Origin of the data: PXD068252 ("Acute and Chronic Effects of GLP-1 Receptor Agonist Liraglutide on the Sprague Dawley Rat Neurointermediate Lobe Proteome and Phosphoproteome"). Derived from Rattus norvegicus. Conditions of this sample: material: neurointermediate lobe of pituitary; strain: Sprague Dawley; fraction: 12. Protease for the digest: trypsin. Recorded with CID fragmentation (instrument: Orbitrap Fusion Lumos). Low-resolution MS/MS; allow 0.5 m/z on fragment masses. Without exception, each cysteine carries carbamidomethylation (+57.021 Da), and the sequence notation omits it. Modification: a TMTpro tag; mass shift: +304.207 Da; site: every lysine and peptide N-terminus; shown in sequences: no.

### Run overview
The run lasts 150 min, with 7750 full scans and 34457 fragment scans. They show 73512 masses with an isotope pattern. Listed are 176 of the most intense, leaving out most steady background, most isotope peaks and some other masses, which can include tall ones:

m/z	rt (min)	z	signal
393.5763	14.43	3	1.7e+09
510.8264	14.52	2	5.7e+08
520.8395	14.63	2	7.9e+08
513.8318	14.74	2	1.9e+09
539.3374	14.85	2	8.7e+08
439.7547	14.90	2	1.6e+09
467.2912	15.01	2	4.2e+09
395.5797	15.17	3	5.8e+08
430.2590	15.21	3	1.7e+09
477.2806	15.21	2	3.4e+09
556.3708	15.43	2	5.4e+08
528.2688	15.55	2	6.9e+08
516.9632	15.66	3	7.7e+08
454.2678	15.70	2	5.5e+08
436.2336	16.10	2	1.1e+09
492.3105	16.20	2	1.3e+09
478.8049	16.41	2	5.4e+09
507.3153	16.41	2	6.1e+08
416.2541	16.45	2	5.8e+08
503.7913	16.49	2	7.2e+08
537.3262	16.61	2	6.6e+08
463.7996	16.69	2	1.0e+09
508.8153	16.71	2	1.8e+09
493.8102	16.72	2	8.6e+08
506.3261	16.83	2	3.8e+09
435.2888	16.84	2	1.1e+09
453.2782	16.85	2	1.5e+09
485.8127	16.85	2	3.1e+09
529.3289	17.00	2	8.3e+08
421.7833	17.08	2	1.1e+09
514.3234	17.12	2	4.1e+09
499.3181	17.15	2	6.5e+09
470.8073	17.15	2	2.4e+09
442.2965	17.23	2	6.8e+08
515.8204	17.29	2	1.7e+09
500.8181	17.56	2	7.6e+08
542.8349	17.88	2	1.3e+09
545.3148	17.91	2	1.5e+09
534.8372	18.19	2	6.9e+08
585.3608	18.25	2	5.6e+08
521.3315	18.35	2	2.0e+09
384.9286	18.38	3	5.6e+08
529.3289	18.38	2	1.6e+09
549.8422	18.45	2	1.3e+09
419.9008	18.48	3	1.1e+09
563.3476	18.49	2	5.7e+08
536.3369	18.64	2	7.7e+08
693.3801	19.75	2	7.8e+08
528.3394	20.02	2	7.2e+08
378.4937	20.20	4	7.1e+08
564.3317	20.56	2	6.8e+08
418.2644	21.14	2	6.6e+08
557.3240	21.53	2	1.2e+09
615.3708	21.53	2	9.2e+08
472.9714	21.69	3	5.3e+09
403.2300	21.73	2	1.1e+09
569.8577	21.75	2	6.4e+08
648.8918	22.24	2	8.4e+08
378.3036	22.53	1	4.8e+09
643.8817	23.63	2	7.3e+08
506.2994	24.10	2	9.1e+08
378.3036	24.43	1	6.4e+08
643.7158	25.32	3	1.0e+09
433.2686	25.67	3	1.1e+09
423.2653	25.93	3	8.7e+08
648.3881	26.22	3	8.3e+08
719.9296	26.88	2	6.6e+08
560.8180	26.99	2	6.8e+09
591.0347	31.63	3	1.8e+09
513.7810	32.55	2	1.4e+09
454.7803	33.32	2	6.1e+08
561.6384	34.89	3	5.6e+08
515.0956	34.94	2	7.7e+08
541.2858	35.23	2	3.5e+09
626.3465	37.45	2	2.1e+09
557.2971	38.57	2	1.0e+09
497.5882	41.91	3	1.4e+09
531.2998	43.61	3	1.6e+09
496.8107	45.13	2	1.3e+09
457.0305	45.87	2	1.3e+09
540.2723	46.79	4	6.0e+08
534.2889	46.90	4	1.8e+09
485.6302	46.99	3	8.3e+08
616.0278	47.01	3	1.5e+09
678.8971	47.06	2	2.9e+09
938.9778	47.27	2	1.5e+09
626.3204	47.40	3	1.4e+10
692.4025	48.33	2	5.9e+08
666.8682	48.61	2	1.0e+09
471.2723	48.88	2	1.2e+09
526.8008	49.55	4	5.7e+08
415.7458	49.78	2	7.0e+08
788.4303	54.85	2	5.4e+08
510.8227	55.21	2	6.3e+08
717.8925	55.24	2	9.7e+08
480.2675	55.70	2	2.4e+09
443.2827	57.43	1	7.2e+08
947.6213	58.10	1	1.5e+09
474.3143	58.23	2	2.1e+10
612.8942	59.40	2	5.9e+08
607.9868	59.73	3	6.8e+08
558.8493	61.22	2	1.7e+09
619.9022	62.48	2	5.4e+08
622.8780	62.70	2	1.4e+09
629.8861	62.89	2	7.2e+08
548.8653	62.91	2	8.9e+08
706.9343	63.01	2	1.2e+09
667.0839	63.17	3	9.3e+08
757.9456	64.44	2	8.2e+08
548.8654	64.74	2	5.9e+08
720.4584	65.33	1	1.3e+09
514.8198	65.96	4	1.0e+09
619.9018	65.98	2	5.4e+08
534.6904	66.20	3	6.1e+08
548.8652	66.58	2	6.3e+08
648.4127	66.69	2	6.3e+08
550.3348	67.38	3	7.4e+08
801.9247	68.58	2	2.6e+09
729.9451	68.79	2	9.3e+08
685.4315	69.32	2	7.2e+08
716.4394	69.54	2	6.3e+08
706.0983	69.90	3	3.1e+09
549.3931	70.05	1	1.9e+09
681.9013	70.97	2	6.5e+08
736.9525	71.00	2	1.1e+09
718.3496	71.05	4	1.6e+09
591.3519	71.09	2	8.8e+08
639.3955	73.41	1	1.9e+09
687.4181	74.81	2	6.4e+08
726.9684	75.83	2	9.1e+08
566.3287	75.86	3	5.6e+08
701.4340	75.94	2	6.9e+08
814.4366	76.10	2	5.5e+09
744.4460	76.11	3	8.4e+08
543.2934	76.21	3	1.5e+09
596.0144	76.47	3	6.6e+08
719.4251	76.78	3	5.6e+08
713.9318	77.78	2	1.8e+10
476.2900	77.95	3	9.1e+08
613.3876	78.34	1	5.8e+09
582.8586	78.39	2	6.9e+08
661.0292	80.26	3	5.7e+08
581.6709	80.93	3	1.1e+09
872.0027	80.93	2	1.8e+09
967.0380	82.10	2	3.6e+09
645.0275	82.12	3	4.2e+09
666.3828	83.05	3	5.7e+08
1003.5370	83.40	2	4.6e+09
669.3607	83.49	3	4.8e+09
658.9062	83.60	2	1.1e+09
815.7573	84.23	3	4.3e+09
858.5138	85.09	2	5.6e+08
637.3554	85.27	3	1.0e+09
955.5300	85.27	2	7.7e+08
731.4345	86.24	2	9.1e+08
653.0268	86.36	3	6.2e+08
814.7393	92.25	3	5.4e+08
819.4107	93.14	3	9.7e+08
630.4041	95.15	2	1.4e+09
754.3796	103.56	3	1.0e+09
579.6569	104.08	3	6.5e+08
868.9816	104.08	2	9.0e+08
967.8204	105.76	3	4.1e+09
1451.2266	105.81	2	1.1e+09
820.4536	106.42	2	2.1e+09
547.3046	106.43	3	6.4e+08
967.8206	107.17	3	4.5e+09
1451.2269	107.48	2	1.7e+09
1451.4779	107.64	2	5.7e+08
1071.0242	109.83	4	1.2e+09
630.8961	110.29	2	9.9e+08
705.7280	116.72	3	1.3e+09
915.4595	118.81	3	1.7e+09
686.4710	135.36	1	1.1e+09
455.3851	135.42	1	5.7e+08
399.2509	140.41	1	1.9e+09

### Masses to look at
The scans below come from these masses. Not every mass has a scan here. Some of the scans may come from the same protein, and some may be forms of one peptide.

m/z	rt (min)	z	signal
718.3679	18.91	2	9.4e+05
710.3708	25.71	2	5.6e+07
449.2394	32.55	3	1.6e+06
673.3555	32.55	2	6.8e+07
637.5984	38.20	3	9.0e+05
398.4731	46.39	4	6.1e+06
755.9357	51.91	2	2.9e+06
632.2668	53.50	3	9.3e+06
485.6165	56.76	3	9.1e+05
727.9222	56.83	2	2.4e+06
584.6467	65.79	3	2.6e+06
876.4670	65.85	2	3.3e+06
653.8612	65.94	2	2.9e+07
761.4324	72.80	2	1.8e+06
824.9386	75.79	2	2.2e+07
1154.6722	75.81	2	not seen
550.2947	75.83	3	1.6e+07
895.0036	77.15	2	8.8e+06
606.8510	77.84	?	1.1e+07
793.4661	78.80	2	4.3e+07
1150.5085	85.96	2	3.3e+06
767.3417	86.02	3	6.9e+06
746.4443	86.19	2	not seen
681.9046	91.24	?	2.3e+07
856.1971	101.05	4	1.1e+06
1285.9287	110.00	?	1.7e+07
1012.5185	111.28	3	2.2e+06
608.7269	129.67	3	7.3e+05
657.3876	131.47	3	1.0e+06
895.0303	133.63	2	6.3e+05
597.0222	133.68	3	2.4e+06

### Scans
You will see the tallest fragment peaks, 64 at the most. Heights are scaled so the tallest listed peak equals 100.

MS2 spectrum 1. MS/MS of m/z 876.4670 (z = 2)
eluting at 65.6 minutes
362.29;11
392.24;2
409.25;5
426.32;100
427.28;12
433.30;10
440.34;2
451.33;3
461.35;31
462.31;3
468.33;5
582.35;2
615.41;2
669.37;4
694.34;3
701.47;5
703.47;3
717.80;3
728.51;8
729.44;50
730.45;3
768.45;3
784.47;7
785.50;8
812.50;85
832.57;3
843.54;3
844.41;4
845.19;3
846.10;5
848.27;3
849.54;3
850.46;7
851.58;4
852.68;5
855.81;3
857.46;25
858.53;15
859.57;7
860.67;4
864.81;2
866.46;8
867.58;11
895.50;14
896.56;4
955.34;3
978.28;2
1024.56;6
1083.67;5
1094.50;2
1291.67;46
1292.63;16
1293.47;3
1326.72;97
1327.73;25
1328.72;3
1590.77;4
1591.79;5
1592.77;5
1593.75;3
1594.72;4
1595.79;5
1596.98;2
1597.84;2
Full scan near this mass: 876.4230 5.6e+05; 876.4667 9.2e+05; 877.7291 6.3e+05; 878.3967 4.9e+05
Assignments:
ion	m/z
y_4	426.32
y_6 +QD	669.37
y_8 +PE	895.50
y_9 +E	1024.56
y_12 +PGI	1291.67
b_1 +G	362.29
b_2 +V	461.35
b_4 +PG	615.41
b_5 +I	728.51
b_6 +E	857.46
b_8 +PE	1083.67
b_10 +QD	1326.72
y_4-NH3	409.25
a_2	433.30
precursor-H2O++	867.58
y_4 isotope	427.28
b_2 isotope	462.31
b_6 isotope	858.53
y_8 isotope	896.56
y_12 isotope	1292.63
b_10 isotope	1327.73
Proposed sequence: GVPGIEPEQDPGPR
Estimated confidence: confident, 99%

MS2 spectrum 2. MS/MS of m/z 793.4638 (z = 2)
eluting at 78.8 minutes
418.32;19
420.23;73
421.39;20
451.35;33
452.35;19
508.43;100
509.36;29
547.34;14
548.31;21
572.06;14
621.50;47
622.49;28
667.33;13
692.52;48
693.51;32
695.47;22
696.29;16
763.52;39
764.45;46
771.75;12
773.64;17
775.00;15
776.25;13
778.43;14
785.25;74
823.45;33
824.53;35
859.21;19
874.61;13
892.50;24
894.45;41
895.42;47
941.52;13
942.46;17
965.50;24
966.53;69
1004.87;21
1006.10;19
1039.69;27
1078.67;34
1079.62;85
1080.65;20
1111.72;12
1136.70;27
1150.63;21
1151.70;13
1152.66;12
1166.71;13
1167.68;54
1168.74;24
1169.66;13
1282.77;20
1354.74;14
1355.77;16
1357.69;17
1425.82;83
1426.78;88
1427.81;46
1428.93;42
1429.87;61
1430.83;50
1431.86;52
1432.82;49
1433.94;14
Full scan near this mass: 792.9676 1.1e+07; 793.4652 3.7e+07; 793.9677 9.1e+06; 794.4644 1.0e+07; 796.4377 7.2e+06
Assignments:
ion	m/z
y_1 +K	451.35
y_2 +G	508.43
y_3 +L	621.50
y_4 +A	692.52
y_5 +A	763.52
y_8 +QFQ	1166.71
b_1 +D	420.23
b_2 +Q	548.31
b_3 +F	695.47
b_4 +Q	823.45
b_5 +A	894.45
b_6 +A	965.50
b_7 +L	1078.67
y_6-NH3	874.61
a_3	667.33
b_1 isotope	421.39
y_2 isotope	509.36
Proposed sequence: DQFQAALGK
Estimated confidence: confident, 99%

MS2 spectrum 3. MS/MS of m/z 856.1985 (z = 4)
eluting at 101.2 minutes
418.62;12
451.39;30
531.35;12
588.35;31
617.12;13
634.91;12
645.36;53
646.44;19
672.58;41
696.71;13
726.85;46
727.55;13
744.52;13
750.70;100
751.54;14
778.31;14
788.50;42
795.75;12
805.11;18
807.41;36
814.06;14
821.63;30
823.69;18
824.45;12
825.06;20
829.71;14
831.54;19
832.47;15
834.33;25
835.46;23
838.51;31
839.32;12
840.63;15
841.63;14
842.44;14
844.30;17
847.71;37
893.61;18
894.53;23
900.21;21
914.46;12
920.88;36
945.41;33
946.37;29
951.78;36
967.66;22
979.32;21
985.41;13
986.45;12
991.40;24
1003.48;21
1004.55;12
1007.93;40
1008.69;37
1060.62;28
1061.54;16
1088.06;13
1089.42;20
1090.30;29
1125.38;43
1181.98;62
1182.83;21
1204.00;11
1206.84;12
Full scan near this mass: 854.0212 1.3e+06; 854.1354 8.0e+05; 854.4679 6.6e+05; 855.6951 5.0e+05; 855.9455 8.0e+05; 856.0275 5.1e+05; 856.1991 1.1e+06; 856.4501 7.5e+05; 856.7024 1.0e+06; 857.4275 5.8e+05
Assignments:
ion	m/z
y_4	531.35
y_5 +G	588.35
y_6 +G	645.36
y_7 +V	744.52
y_8 +S	831.54
y_10 +GD	1003.48
y_11 +G	1060.62
b_6++	617.12
b_11++	951.78
b_14++ +IYA	1125.38
b_15++ +I	1181.98
y_6 isotope	646.44
y_10 isotope	1004.55
y_11 isotope	1061.54
Proposed sequence: VKPSLVCCEGYIYAIGGDSVGGELNR
Estimated confidence: confident, 99%

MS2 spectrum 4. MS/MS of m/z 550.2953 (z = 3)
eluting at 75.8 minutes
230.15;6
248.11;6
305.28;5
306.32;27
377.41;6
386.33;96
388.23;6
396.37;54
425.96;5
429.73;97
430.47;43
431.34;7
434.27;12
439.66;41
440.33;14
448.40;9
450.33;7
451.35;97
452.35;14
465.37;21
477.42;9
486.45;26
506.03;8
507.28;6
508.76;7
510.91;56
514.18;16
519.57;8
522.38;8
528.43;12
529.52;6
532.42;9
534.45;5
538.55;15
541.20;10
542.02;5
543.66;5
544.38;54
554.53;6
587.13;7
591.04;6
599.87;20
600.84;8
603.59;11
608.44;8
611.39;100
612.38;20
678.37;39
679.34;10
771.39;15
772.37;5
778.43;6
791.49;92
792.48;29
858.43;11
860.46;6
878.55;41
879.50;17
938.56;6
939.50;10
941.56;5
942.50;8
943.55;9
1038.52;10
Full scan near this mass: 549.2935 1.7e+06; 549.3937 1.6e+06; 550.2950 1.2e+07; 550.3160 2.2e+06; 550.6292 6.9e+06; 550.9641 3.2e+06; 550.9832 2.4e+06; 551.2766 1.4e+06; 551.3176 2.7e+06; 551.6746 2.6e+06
Assignments:
ion	m/z
y_1 +K	451.35
y_2 +C	611.39
y_2++	306.32
y_3 +C	771.39
y_3++	386.33
y_4 +S	858.43
y_4++	429.73
y_5++ +L	486.45
y_7++ +PF	608.44
b_1 +E	434.27
b_3 +PF	678.37
b_4 +L	791.49
b_4++	396.37
b_5 +S	878.55
b_5++	439.66
b_6 +C	1038.52
y_5-H2O++	477.42
b_5-H2O	860.46
b_6-H2O++	510.91
precursor-H2O+++	544.38
y_1 isotope	452.35
y_2 isotope	612.38
b_3 isotope	679.34
y_3 isotope	772.37
b_4 isotope	792.48
b_5 isotope	879.50
Proposed sequence: EPFLSCCK
Estimated confidence: confident, 99%

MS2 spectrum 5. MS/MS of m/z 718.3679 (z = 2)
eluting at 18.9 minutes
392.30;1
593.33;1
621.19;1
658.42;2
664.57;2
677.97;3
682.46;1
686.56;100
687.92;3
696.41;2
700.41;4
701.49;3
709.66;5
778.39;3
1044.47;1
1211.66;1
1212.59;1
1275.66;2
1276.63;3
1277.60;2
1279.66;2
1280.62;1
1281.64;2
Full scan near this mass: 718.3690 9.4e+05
Assignments:
ion	m/z
b_4	664.57
b_5 +N	778.39
precursor-H2O++	709.66
Proposed sequence: SANSNPAM[+15.9949]APR
Estimated confidence: fairly confident, 90%

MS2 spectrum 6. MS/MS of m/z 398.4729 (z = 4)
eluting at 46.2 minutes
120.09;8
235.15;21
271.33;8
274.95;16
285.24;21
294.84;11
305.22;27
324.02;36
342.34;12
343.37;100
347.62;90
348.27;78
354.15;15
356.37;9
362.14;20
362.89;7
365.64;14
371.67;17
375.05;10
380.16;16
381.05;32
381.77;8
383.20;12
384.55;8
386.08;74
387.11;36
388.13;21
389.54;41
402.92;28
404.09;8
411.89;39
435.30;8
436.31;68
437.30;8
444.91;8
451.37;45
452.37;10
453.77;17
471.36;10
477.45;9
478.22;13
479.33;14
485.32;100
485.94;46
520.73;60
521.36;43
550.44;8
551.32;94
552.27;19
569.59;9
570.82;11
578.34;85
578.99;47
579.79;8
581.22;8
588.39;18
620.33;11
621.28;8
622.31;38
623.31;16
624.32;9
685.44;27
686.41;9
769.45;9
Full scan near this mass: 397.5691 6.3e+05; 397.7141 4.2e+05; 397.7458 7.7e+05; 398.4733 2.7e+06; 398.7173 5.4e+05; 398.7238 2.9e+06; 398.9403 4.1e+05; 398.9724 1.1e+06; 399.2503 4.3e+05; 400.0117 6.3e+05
Assignments:
ion	m/z
y_1 +K	451.37
y_2 +H	588.39
y_2++	294.84
y_3 +P	685.44
y_3++	343.37
y_4++ +H	411.89
y_5++ +F	485.32
y_5+++	324.02
y_6++ +A	520.73
y_6+++	347.62
y_7++ +D	578.34
y_7+++	386.08
b_1 +M	436.31
b_2 +D	551.32
b_3 +A	622.31
b_4 +F	769.45
b_5++ +H	453.77
b_7++ +PH	570.82
b_7+++	381.05
b_5-H2O++	444.91
Imm-F	120.09
b_1 isotope	437.30
y_1 isotope	452.37
b_2 isotope	552.27
b_3 isotope	623.31
y_3 isotope	686.41
Proposed sequence: MDAFHPHK
Estimated confidence: confident, 99%

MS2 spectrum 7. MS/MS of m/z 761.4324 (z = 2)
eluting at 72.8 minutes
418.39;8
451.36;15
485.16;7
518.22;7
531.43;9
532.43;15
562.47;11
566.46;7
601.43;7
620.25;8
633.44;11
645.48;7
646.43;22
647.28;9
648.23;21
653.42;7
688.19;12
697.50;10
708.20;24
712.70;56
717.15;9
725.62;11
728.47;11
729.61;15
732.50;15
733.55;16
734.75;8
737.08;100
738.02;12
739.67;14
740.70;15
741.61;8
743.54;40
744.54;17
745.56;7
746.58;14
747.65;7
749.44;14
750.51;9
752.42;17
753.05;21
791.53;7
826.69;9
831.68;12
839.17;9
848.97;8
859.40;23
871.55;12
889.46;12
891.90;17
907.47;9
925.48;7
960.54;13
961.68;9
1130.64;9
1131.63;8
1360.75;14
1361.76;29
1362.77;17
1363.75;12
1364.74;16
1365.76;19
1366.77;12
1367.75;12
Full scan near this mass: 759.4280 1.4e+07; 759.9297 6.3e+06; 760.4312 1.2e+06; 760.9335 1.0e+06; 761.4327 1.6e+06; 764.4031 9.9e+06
Assignments:
ion	m/z
y_8	889.46
y_9 +A	960.54
y_11 +GL	1130.64
b_3 +SGL	562.47
b_4 +A	633.44
b_6 +GT	791.53
y_5-NH3	601.43
y_8-H2O	871.55
precursor-H2O++	752.42
y_9 isotope	961.68
Proposed sequence: SGLAGTINLSER
Estimated confidence: fairly confident, 90%

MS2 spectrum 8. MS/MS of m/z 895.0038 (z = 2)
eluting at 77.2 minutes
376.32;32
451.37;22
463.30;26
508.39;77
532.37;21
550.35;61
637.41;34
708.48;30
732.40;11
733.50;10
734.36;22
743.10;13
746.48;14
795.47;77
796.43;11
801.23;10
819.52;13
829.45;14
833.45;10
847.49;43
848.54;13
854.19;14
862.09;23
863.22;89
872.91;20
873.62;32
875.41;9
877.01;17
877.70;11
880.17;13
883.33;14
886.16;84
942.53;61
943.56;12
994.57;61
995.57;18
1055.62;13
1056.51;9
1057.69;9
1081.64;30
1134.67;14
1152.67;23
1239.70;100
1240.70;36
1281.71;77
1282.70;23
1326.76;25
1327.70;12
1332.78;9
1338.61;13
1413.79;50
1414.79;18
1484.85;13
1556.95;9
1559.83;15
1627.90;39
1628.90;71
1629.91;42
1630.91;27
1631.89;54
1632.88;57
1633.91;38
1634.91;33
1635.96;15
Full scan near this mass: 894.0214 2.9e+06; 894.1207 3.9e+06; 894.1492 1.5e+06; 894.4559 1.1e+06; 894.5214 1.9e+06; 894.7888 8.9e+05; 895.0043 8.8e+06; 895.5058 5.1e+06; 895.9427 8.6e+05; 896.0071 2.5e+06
Assignments:
ion	m/z
y_1 +K	451.37
y_2 +G	508.39
y_3 +E	637.41
y_4 +A	708.48
y_5 +S	795.47
y_6 +F	942.53
y_7 +L	1055.62
y_9 +PS	1239.70
y_10 +S	1326.76
y_11 +S	1413.79
b_1 +A	376.32
b_2 +S	463.30
b_3 +S	550.35
b_5 +PS	734.36
b_6 +L	847.49
b_7 +F	994.57
b_8 +S	1081.64
b_9 +A	1152.67
b_10 +E	1281.71
b_11 +G	1338.61
b_3-H2O	532.37
b_6-H2O	829.45
b_9-H2O	1134.67
a_6	819.52
precursor-H2O++	886.16
y_5 isotope	796.43
b_6 isotope	848.54
y_6 isotope	943.56
b_7 isotope	995.57
y_7 isotope	1056.51
y_9 isotope	1240.70
b_10 isotope	1282.70
y_10 isotope	1327.70
y_11 isotope	1414.79
Proposed sequence: ASSPSLFSAEGK
Estimated confidence: confident, 99%

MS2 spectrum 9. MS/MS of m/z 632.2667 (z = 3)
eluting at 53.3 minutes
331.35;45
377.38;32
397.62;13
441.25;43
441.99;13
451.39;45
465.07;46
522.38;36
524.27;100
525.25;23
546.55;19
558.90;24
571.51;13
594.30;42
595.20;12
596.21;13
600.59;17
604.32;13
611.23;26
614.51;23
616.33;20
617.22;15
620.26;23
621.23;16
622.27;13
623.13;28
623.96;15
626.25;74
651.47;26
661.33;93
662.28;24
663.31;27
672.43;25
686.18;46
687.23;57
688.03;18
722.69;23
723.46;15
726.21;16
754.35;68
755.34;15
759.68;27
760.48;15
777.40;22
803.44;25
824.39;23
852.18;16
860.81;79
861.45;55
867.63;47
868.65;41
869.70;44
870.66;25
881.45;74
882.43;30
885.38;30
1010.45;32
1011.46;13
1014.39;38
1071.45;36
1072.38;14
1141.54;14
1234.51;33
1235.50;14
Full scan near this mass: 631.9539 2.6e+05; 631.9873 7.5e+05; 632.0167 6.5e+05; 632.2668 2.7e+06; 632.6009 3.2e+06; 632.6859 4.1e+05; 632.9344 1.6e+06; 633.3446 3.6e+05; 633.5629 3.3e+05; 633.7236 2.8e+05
Assignments:
ion	m/z
y_3 +SDR	377.38
y_4 +F	524.27
y_5 +H	661.33
y_5++	331.35
y_6 +Y	824.39
y_7 +G	881.45
y_7++	441.25
y_8 +E	1010.45
y_9 +M	1141.54
y_9++	571.51
y_10++ +C	651.47
b_2 +CE	594.30
b_3 +C	754.35
b_4 +M	885.38
b_5 +E	1014.39
b_6 +G	1071.45
b_7 +Y	1234.51
b_8++ +H	686.18
b_10++ +FS	803.44
b_11++ +D	860.81
precursor-H2O+++	626.25
y_4 isotope	525.25
b_2 isotope	595.20
y_5 isotope	662.28
b_3 isotope	755.34
y_7 isotope	882.43
y_8 isotope	1011.46
b_6 isotope	1072.38
b_7 isotope	1235.50
Proposed sequence: CECMEGYHFSDR
Estimated confidence: confident, 99%

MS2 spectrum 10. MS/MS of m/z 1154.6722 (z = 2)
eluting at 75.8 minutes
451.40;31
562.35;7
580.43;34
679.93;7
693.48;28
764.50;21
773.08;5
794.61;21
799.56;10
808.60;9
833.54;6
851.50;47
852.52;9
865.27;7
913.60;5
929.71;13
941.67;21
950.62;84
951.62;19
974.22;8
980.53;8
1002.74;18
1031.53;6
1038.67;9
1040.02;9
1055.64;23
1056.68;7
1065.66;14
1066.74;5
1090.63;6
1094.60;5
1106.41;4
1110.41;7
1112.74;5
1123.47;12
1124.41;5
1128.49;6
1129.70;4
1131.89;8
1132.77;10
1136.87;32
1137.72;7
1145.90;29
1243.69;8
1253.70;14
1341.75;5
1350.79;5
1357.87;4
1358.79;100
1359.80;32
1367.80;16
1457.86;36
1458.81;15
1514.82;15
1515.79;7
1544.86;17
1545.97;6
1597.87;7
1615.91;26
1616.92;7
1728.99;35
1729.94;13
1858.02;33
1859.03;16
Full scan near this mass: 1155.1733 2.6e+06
Assignments:
ion	m/z
y_1 +K	451.40
y_2 +E	580.43
y_3 +I	693.48
y_4 +A	764.50
y_5 +S	851.50
y_6 +V	950.62
y_7 +D	1065.66
y_9 +TS	1253.70
y_10 +N	1367.80
y_11 +F	1514.82
y_12++ +K	974.22
b_2 +GK	794.61
b_3 +F	941.67
b_4 +N	1055.64
b_6 +TS	1243.69
b_7 +D	1358.79
b_7++	679.93
b_8 +V	1457.86
b_9 +S	1544.86
b_9++	773.08
b_10 +A	1615.91
b_10++	808.60
b_11 +I	1728.99
b_12 +E	1858.02
b_12++	929.71
y_2-H2O	562.35
y_5-H2O	833.54
y_10-NH3	1350.79
b_4-NH3	1038.67
b_7-NH3	1341.75
b_10-H2O	1597.87
a_3	913.60
precursor-H2O++	1145.90
y_5 isotope	852.52
y_6 isotope	951.62
b_4 isotope	1056.68
y_7 isotope	1066.74
b_7 isotope	1359.80
b_8 isotope	1458.81
y_11 isotope	1515.79
b_9 isotope	1545.97
b_10 isotope	1616.92
b_11 isotope	1729.94
b_12 isotope	1859.03
Proposed sequence: GKFNTSDVSAIEK
Estimated confidence: confident, 99%

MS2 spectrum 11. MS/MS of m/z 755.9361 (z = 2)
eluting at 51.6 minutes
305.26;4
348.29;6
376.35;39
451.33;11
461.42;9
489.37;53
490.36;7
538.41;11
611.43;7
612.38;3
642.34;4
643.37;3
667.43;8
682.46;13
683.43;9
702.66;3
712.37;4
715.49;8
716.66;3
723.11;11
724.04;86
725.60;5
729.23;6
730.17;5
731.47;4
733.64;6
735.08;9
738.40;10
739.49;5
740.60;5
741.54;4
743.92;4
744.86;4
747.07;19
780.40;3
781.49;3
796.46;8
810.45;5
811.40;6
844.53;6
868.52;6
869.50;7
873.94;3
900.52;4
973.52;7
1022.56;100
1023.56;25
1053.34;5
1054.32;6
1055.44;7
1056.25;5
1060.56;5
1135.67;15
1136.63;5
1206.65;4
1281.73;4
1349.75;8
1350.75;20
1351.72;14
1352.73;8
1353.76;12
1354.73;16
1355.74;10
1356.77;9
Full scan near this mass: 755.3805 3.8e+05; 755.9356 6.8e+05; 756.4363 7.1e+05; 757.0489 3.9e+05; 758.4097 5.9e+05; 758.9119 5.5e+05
Assignments:
ion	m/z
y_1 +K	451.33
y_2 +S	538.41
y_3 +E	667.43
y_4 +E	796.46
y_6 +PE	1022.56
y_7 +I	1135.67
b_1 +A	376.35
b_2 +I	489.37
b_4 +PE	715.49
b_5 +E	844.53
b_6 +E	973.52
b_7 +S	1060.56
a_1	348.29
a_2	461.42
precursor-H2O++	747.07
b_2 isotope	490.36
b_4 isotope	716.66
y_6 isotope	1023.56
y_7 isotope	1136.63
Proposed sequence: AIPEEESK
Estimated confidence: confident, 99%

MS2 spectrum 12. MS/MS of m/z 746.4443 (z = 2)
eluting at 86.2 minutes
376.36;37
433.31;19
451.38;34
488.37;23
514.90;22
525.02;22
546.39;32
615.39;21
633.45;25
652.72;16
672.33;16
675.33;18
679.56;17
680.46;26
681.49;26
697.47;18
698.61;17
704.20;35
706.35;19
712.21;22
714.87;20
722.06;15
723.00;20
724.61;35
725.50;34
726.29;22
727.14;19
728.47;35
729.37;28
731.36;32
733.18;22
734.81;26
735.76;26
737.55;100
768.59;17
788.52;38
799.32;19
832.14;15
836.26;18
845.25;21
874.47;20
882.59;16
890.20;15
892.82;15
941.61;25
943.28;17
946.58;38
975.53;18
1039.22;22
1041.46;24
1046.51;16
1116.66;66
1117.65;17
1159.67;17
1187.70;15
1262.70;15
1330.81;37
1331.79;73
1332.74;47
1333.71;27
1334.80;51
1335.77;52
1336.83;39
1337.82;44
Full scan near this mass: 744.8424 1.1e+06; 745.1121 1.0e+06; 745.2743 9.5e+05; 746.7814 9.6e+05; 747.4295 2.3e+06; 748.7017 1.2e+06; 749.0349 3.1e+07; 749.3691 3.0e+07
Assignments:
ion	m/z
y_7	731.36
y_8 +G	788.52
y_10 +SA	946.58
y_12 +GL	1116.66
b_1 +A	376.36
b_2 +G	433.31
b_3 +L	546.39
b_4 +S	633.45
b_7 +AGL	874.47
b_8 +T	975.53
b_9 +A	1046.51
b_10 +L	1159.67
b_4-H2O	615.39
precursor-H2O++	737.55
y_12 isotope	1117.65
Proposed sequence: AGLSAGLTALASR
Estimated confidence: confident, 99%

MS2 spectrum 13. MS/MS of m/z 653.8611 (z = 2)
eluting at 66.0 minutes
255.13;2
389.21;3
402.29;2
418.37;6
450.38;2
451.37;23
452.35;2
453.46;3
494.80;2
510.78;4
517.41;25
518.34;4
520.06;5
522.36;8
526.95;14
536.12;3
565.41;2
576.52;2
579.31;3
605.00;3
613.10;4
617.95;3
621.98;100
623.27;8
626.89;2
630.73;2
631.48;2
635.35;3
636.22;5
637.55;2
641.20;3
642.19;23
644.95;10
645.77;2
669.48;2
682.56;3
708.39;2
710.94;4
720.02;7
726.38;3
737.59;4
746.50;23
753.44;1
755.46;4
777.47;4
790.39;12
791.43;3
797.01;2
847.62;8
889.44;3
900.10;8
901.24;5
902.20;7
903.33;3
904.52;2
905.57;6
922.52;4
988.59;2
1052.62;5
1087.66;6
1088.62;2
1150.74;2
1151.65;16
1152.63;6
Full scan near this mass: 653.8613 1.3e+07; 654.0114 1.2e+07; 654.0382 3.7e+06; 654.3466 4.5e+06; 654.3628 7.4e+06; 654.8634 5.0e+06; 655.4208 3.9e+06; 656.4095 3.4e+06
Assignments:
ion	m/z
y_2 +VH	255.13
y_6	790.39
y_7 +V	889.44
b_1 +L	418.37
b_2 +V	517.41
b_4 +PY	777.47
b_5 +Q	905.57
b_6 +M[+15.9949]	1052.62
b_7 +V	1151.65
precursor-H2O++	644.95
b_2 isotope	518.34
y_6 isotope	791.43
b_7 isotope	1152.63
Proposed sequence: LVPYQM[+15.9949]VH
Estimated confidence: confident, 99%

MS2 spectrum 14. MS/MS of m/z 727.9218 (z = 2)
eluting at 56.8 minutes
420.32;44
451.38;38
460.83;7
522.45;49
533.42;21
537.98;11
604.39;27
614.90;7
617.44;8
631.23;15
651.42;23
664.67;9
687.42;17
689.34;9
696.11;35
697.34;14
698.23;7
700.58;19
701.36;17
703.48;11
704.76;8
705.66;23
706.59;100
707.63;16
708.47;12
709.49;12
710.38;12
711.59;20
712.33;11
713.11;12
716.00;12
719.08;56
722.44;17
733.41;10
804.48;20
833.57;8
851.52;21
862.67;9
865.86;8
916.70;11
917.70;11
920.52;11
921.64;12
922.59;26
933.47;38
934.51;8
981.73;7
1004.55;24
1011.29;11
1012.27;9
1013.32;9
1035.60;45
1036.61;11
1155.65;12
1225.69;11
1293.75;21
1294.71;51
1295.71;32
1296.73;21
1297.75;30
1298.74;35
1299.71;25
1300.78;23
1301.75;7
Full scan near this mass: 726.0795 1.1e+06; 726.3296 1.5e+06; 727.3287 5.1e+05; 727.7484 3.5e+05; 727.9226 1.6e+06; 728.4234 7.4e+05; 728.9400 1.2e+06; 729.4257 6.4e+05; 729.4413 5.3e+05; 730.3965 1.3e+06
Assignments:
ion	m/z
y_1 +K	451.38
y_2 +A	522.45
y_3 +E	651.42
y_4 +A	722.44
y_5 +E	851.52
y_6 +A	922.59
y_7 +L	1035.60
b_1 +D	420.32
b_2 +L	533.42
b_3 +A	604.39
b_4 +E	733.41
b_5 +A	804.48
b_6 +E	933.47
b_7 +A	1004.55
y_5-H2O	833.57
precursor-H2O++	719.08
b_6 isotope	934.51
y_7 isotope	1036.61
Proposed sequence: DLAEAEAK
Estimated confidence: confident, 99%

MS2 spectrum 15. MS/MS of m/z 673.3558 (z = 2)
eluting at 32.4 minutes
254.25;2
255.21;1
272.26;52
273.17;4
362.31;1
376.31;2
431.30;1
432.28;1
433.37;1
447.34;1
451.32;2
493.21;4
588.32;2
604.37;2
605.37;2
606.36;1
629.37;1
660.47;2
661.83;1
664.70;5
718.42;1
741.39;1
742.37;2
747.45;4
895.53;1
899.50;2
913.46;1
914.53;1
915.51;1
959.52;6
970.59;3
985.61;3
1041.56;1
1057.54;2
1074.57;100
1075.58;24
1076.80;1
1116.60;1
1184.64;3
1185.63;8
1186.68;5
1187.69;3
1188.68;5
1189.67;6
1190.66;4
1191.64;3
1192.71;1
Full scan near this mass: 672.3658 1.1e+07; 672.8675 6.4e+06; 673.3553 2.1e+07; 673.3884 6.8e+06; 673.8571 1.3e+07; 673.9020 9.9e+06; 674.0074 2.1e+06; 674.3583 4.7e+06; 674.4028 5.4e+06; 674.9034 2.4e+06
Assignments:
ion	m/z
y_2 +PR	272.26
b_3 +QNL	660.47
b_4 +S	747.45
b_6 +PD	959.52
b_7 +D	1074.57
b_7 isotope	1075.58
Proposed sequence: QNLSPDDPR
Estimated confidence: fairly confident, 95%

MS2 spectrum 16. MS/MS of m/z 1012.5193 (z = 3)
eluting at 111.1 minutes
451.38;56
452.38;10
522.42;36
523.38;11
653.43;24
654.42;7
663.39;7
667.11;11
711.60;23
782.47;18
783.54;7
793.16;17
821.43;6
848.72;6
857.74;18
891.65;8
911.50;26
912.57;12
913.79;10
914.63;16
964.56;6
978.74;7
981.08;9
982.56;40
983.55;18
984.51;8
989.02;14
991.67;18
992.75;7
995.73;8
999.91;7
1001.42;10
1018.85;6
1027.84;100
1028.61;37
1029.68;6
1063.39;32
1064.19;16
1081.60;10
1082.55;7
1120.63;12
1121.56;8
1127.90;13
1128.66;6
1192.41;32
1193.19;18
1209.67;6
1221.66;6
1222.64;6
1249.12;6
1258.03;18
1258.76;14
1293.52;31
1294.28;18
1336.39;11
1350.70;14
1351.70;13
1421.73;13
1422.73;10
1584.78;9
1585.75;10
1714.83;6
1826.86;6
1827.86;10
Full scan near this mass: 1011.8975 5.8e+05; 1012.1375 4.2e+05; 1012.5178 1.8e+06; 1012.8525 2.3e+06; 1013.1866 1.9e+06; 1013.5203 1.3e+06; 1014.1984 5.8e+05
Assignments:
ion	m/z
y_1 +K	451.38
y_2 +A	522.42
y_3 +M	653.43
y_4 +E	782.47
y_5 +E	911.50
y_6 +A	982.56
y_7 +V	1081.60
y_8 +Q	1209.67
b_4	663.39
b_6 +GT	821.43
b_9 +GEL	1120.63
b_10 +T	1221.66
b_11 +E	1350.70
b_12 +A	1421.73
b_12++	711.60
b_13 +Y	1584.78
b_13++	793.16
b_14++ +E	857.74
b_15 +L	1826.86
b_17++ +QV	1027.84
b_18++ +A	1063.39
b_19++ +E	1127.90
b_20++ +E	1192.41
b_21++ +M	1258.03
b_22++ +A	1293.52
y_6-H2O	964.56
b_11-H2O++	667.11
y_1 isotope	452.38
y_2 isotope	523.38
y_3 isotope	654.42
y_4 isotope	783.54
y_5 isotope	912.57
y_6 isotope	983.55
y_7 isotope	1082.55
b_9 isotope	1121.56
b_11 isotope	1351.70
b_12 isotope	1422.73
b_13 isotope	1585.75
Proposed sequence: AGTEGTGELTEAYELQVAEEMAK
Estimated confidence: confident, 99%

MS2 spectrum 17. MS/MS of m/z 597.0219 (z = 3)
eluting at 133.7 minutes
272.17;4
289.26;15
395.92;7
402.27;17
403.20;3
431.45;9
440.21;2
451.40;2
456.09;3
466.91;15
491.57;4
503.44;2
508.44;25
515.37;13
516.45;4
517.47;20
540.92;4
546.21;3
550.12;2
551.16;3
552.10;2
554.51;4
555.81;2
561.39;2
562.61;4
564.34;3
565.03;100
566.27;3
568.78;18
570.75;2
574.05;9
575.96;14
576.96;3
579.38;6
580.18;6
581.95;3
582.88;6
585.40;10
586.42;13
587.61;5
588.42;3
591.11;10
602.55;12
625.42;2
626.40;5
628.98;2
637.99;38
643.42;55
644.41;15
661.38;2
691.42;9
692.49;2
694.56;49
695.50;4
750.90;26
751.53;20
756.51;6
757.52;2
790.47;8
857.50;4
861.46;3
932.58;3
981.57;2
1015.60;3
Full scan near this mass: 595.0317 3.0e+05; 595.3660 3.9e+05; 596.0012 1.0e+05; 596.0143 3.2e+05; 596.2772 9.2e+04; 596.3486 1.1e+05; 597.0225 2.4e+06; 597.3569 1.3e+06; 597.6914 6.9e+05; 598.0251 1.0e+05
Assignments:
ion	m/z
y_2 +NR	289.26
y_3 +L	402.27
y_4 +I	515.37
y_5 +A	586.42
y_6 +G	643.42
y_7 +L	756.51
y_8 +T	857.50
b_4	691.42
b_5 +V	790.47
b_6 +A	861.46
b_6++	431.45
b_7 +A	932.58
b_7++	466.91
b_8++ +T	517.47
b_9++ +L	574.05
b_10++ +G	602.55
b_11++ +A	637.99
b_12++ +I	694.56
b_13++ +L	750.90
y_2-NH3	272.17
y_6-H2O	625.42
y_6-NH3	626.40
y_10-H2O	981.57
b_8-H2O	1015.60
b_8-H2O++	508.44
b_9-H2O++	565.03
precursor-H2O+++	591.11
y_3 isotope	403.20
y_4 isotope	516.45
y_5 isotope	587.61
y_6 isotope	644.41
b_4 isotope	692.49
y_7 isotope	757.52
Proposed sequence: SAN[+0.9840]LVAATLGAILNR
Estimated confidence: fairly confident, 90%

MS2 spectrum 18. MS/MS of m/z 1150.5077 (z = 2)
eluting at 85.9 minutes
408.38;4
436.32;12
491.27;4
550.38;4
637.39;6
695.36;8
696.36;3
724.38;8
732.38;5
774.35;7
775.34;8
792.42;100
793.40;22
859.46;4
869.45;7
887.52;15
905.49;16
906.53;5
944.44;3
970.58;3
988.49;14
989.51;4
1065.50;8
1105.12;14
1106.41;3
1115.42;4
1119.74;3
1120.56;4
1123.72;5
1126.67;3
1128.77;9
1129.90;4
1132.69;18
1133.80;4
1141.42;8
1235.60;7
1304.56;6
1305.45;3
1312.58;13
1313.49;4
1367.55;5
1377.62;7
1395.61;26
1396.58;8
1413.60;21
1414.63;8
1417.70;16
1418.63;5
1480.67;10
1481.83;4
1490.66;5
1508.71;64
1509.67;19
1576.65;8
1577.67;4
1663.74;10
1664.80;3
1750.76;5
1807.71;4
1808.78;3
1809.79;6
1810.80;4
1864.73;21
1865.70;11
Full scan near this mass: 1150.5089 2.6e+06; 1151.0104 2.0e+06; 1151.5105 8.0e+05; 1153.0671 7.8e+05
Assignments:
ion	m/z
y_5	491.27
y_7 +GF	695.36
y_8 +P	792.42
y_9 +L	905.49
y_10 +C	1065.50
y_12 +CS	1312.58
y_13 +T	1413.60
y_14 +Y	1576.65
y_15 +S	1663.74
y_16 +S	1750.76
y_17 +G	1807.71
y_18 +G	1864.73
b_1 +M	436.32
b_3 +GG	550.38
b_4 +S	637.39
b_5 +S	724.38
b_7 +YT	988.49
b_9 +CS	1235.60
b_10 +C	1395.61
b_11 +L	1508.71
b_14 +PGF	1809.79
y_8-H2O	774.35
y_8-NH3	775.34
b_6-H2O	869.45
b_7-H2O	970.58
b_10-H2O	1377.62
b_11-H2O	1490.66
a_1	408.38
a_6	859.46
a_8	1120.56
a_10	1367.55
a_11	1480.67
b_6 or y_9-H2O	887.52
y_8 isotope	793.40
y_9 isotope	906.53
b_7 isotope	989.51
y_12 isotope	1313.49
y_13 isotope	1414.63
b_11 isotope	1509.67
y_14 isotope	1577.67
y_15 isotope	1664.80
y_17 isotope	1808.78
b_14 isotope	1810.80
y_18 isotope	1865.70
Proposed sequence: MGGSSYTCSCLPGFSGDGR
Estimated confidence: confident, 99%

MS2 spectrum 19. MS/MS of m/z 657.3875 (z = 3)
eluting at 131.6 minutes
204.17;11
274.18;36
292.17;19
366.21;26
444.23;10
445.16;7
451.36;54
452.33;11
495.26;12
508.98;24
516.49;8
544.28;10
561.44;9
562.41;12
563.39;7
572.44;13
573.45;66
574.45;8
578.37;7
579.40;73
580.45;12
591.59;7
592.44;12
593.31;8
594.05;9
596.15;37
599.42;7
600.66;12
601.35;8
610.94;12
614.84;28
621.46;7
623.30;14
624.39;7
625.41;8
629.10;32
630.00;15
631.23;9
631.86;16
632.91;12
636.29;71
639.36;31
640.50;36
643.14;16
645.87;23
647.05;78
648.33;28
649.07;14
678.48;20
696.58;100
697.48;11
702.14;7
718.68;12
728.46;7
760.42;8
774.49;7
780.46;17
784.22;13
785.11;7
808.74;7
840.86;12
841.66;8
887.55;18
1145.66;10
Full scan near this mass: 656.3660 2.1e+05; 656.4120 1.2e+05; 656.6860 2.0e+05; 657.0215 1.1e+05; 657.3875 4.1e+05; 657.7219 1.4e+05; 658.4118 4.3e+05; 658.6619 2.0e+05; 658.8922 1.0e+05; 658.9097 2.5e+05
Assignments:
ion	m/z
y_1 +K	451.36
y_2 +Q	579.40
y_3 +V	678.48
b_5	774.49
b_6 +I	887.55
b_6++	444.23
b_7++ +E	508.98
b_8 +E	1145.66
b_8++	573.45
b_9++ +F	647.05
b_10++ +V	696.58
b_11++ +Q	760.42
y_2-H2O	561.44
y_2-NH3	562.41
y_8-H2O++	625.41
y_1 isotope	452.33
y_2 isotope	580.45
Proposed sequence: AVLDAIEEFVQK
Estimated confidence: fairly confident, 90%

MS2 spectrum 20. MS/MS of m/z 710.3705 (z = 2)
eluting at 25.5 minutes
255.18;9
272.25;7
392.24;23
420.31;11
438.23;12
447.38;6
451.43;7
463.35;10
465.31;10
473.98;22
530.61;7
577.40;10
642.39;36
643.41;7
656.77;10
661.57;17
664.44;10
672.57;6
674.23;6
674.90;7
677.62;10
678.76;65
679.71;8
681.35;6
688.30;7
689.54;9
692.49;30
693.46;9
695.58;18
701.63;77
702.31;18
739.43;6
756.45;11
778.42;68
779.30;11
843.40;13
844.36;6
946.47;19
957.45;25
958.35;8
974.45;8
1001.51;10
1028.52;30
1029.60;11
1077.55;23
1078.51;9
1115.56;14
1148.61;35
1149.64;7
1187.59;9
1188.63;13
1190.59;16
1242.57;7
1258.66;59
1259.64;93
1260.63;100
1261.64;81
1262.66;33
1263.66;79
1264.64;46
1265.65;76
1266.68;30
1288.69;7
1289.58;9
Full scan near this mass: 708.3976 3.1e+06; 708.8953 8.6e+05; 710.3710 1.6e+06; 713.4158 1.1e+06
Assignments:
ion	m/z
y_2 +PR	272.25
y_6	642.39
y_7 +N	756.45
y_8 +S	843.40
y_9 +N	957.45
y_10 +A	1028.52
b_1 +S	392.24
b_2 +A	463.35
b_3 +N	577.40
b_4 +S	664.44
b_5 +N	778.42
b_7 +PA	946.47
b_8 +M	1077.55
b_9 +A	1148.61
y_2-NH3	255.18
y_7-NH3	739.43
precursor-H2O++	701.63
y_6 isotope	643.41
b_5 isotope	779.30
y_8 isotope	844.36
y_9 isotope	958.35
y_10 isotope	1029.60
b_8 isotope	1078.51
b_9 isotope	1149.64
Proposed sequence: SANSNPAMAPR
Estimated confidence: confident, 99%

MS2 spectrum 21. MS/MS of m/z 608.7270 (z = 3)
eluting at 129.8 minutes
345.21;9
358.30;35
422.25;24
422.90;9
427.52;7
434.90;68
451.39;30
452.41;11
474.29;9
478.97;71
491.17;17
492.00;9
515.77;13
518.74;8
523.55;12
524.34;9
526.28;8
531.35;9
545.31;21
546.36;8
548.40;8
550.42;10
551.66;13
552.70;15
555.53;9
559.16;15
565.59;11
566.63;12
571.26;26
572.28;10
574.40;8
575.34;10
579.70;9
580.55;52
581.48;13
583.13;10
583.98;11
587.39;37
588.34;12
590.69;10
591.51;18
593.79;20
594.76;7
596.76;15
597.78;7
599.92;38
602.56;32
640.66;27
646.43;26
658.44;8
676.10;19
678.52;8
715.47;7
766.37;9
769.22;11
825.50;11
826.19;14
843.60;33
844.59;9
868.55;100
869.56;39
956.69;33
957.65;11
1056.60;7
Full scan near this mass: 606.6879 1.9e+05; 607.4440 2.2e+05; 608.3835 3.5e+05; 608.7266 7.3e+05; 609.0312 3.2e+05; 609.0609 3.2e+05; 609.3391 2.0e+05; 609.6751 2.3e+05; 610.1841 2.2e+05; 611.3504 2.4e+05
Assignments:
ion	m/z
y_3 +GIR	345.21
y_4 +E	474.29
y_5 +A	545.31
y_6 +L	658.44
y_8 +PL	868.55
y_8++	434.90
y_10++ +QI	555.53
b_2 +LI	531.35
b_4 +AL	715.47
b_4++	358.30
b_5 +Q	843.60
b_6 +I	956.69
b_6++	478.97
b_8++ +PL	583.98
b_9++ +L	640.66
b_10++ +A	676.10
b_12++ +EG	769.22
b_13++ or b_5-H2O	825.50
y_5 isotope	546.36
b_5 isotope	844.59
y_8 isotope	869.56
b_6 isotope	957.65
Proposed sequence: LIALQIPLLAEGIR
Estimated confidence: confident, 99%

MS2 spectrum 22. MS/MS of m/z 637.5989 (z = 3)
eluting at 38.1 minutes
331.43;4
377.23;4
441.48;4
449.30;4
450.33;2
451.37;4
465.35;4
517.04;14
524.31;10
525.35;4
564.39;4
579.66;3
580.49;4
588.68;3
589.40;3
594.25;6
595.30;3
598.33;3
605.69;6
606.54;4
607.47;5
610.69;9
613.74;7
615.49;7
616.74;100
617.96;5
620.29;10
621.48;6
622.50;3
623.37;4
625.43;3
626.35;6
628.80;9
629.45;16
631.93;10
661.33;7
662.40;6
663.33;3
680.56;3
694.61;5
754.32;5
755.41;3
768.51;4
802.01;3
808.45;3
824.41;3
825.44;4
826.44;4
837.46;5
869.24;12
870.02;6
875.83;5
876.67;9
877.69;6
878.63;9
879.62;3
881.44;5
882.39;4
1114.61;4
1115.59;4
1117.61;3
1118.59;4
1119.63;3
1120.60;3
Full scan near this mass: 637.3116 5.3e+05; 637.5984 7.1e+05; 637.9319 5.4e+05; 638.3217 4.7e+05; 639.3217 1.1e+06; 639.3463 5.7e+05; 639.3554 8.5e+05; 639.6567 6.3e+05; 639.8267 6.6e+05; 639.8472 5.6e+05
Against scan 9, this peptide measures about 16.00 Da heavier. The peaks in common include scan 9's b_2, b_3, y_3, y_4, y_5, y_6 and y_7. Shifted by that mass, divided by the ion's charge: scan 9's b_11++ to 869.24.
Assignments:
ion	m/z
y_3 +SDR	377.23
y_4 +F	524.31
y_5 +H	661.33
y_6 +Y	824.41
y_7 +G	881.44
b_1 +C	465.35
b_2 +E	594.25
b_3 +C	754.32
b_11++	869.24
b_7-H2O++	616.74
precursor-H2O+++	631.93
y_4 isotope	525.35
b_2 isotope	595.30
b_3 isotope	755.41
Proposed sequence: CECM[+15.9949]EGYHFSDR
Estimated confidence: fairly confident, 90%

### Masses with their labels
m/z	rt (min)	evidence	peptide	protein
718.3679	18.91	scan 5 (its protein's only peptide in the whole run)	SANSNPAM[+15.9949]APR	Sst (rests on one peptide)
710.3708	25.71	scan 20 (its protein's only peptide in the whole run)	SANSNPAMAPR	Sst (rests on one peptide)
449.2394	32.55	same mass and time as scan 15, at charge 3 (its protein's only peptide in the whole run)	QNLSPDDPR	Cst6 (rests on one peptide)
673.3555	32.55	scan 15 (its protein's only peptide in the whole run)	QNLSPDDPR	Cst6 (rests on one peptide)
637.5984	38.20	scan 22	CECM[+15.9949]EGYHFSDR	Nid1
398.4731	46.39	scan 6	MDAFHPHK	Nid1
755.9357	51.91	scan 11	AIPEEESK	Parp14
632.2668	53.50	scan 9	CECMEGYHFSDR	Nid1
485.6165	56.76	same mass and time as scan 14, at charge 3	DLAEAEAK	Parp14
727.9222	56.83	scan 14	DLAEAEAK	Parp14
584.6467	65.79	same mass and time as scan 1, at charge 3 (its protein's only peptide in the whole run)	GVPGIEPEQDPGPR	Bloc1s3 (rests on one peptide)
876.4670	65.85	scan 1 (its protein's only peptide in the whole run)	GVPGIEPEQDPGPR	Bloc1s3 (rests on one peptide)
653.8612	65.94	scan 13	LVPYQM[+15.9949]VH	Cox5b
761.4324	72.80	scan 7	SGLAGTINLSER	Dmxl1
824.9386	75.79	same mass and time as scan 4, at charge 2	EPFLSCCK	C4
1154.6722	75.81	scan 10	GKFNTSDVSAIEK	Hk1
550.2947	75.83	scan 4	EPFLSCCK	C4
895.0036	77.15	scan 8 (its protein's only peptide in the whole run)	ASSPSLFSAEGK	Sh3kbp1 (rests on one peptide)
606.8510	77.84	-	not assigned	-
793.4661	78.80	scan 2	DQFQAALGK	C4
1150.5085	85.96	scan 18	MGGSSYTCSCLPGFSGDGR	Nid1
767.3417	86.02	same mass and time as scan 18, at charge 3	MGGSSYTCSCLPGFSGDGR	Nid1
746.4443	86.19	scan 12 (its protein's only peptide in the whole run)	AGLSAGLTALASR	Anks1a (rests on one peptide)
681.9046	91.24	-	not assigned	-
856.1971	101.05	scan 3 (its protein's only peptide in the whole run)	VKPSLVCCEGYIYAIGGDSVGGELNR	Kbtbd2 (rests on one peptide)
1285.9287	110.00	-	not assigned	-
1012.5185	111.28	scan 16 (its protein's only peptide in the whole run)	AGTEGTGELTEAYELQVAEEMAK	Ahi1 (rests on one peptide)
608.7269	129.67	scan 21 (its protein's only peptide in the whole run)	LIALQIPLLAEGIR	Dock5 (rests on one peptide)
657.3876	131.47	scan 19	AVLDAIEEFVQK	Parp14
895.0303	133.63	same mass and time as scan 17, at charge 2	SAN[+0.9840]LVAATLGAILNR	Hk1
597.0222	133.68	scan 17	SAN[+0.9840]LVAATLGAILNR	Hk1

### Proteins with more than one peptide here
- Scans 2 and 4: 2 peptides of Complement C4 (C4, P08649). These scans cover residues 315-323 and 728-735 of its 1737 residues.
- Scans 6, 9, 18 and 22: 3 peptides of Nidogen 1 (Nid1, F1LM84). These scans cover residues 735-746, 779-797 and 1183-1190 of its 1246 residues.
- Scans 10 and 17: 2 peptides of Hexokinase-1 (Hk1, P05708). These scans cover residues 332-344 and 382-396 of its 918 residues.
- Scans 11, 14 and 19: 3 peptides of Poly [ADP-ribose] polymerase (Parp14, F1LZ05). These scans cover residues 102-109, 577-584 and 1332-1343 of its 1787 residues.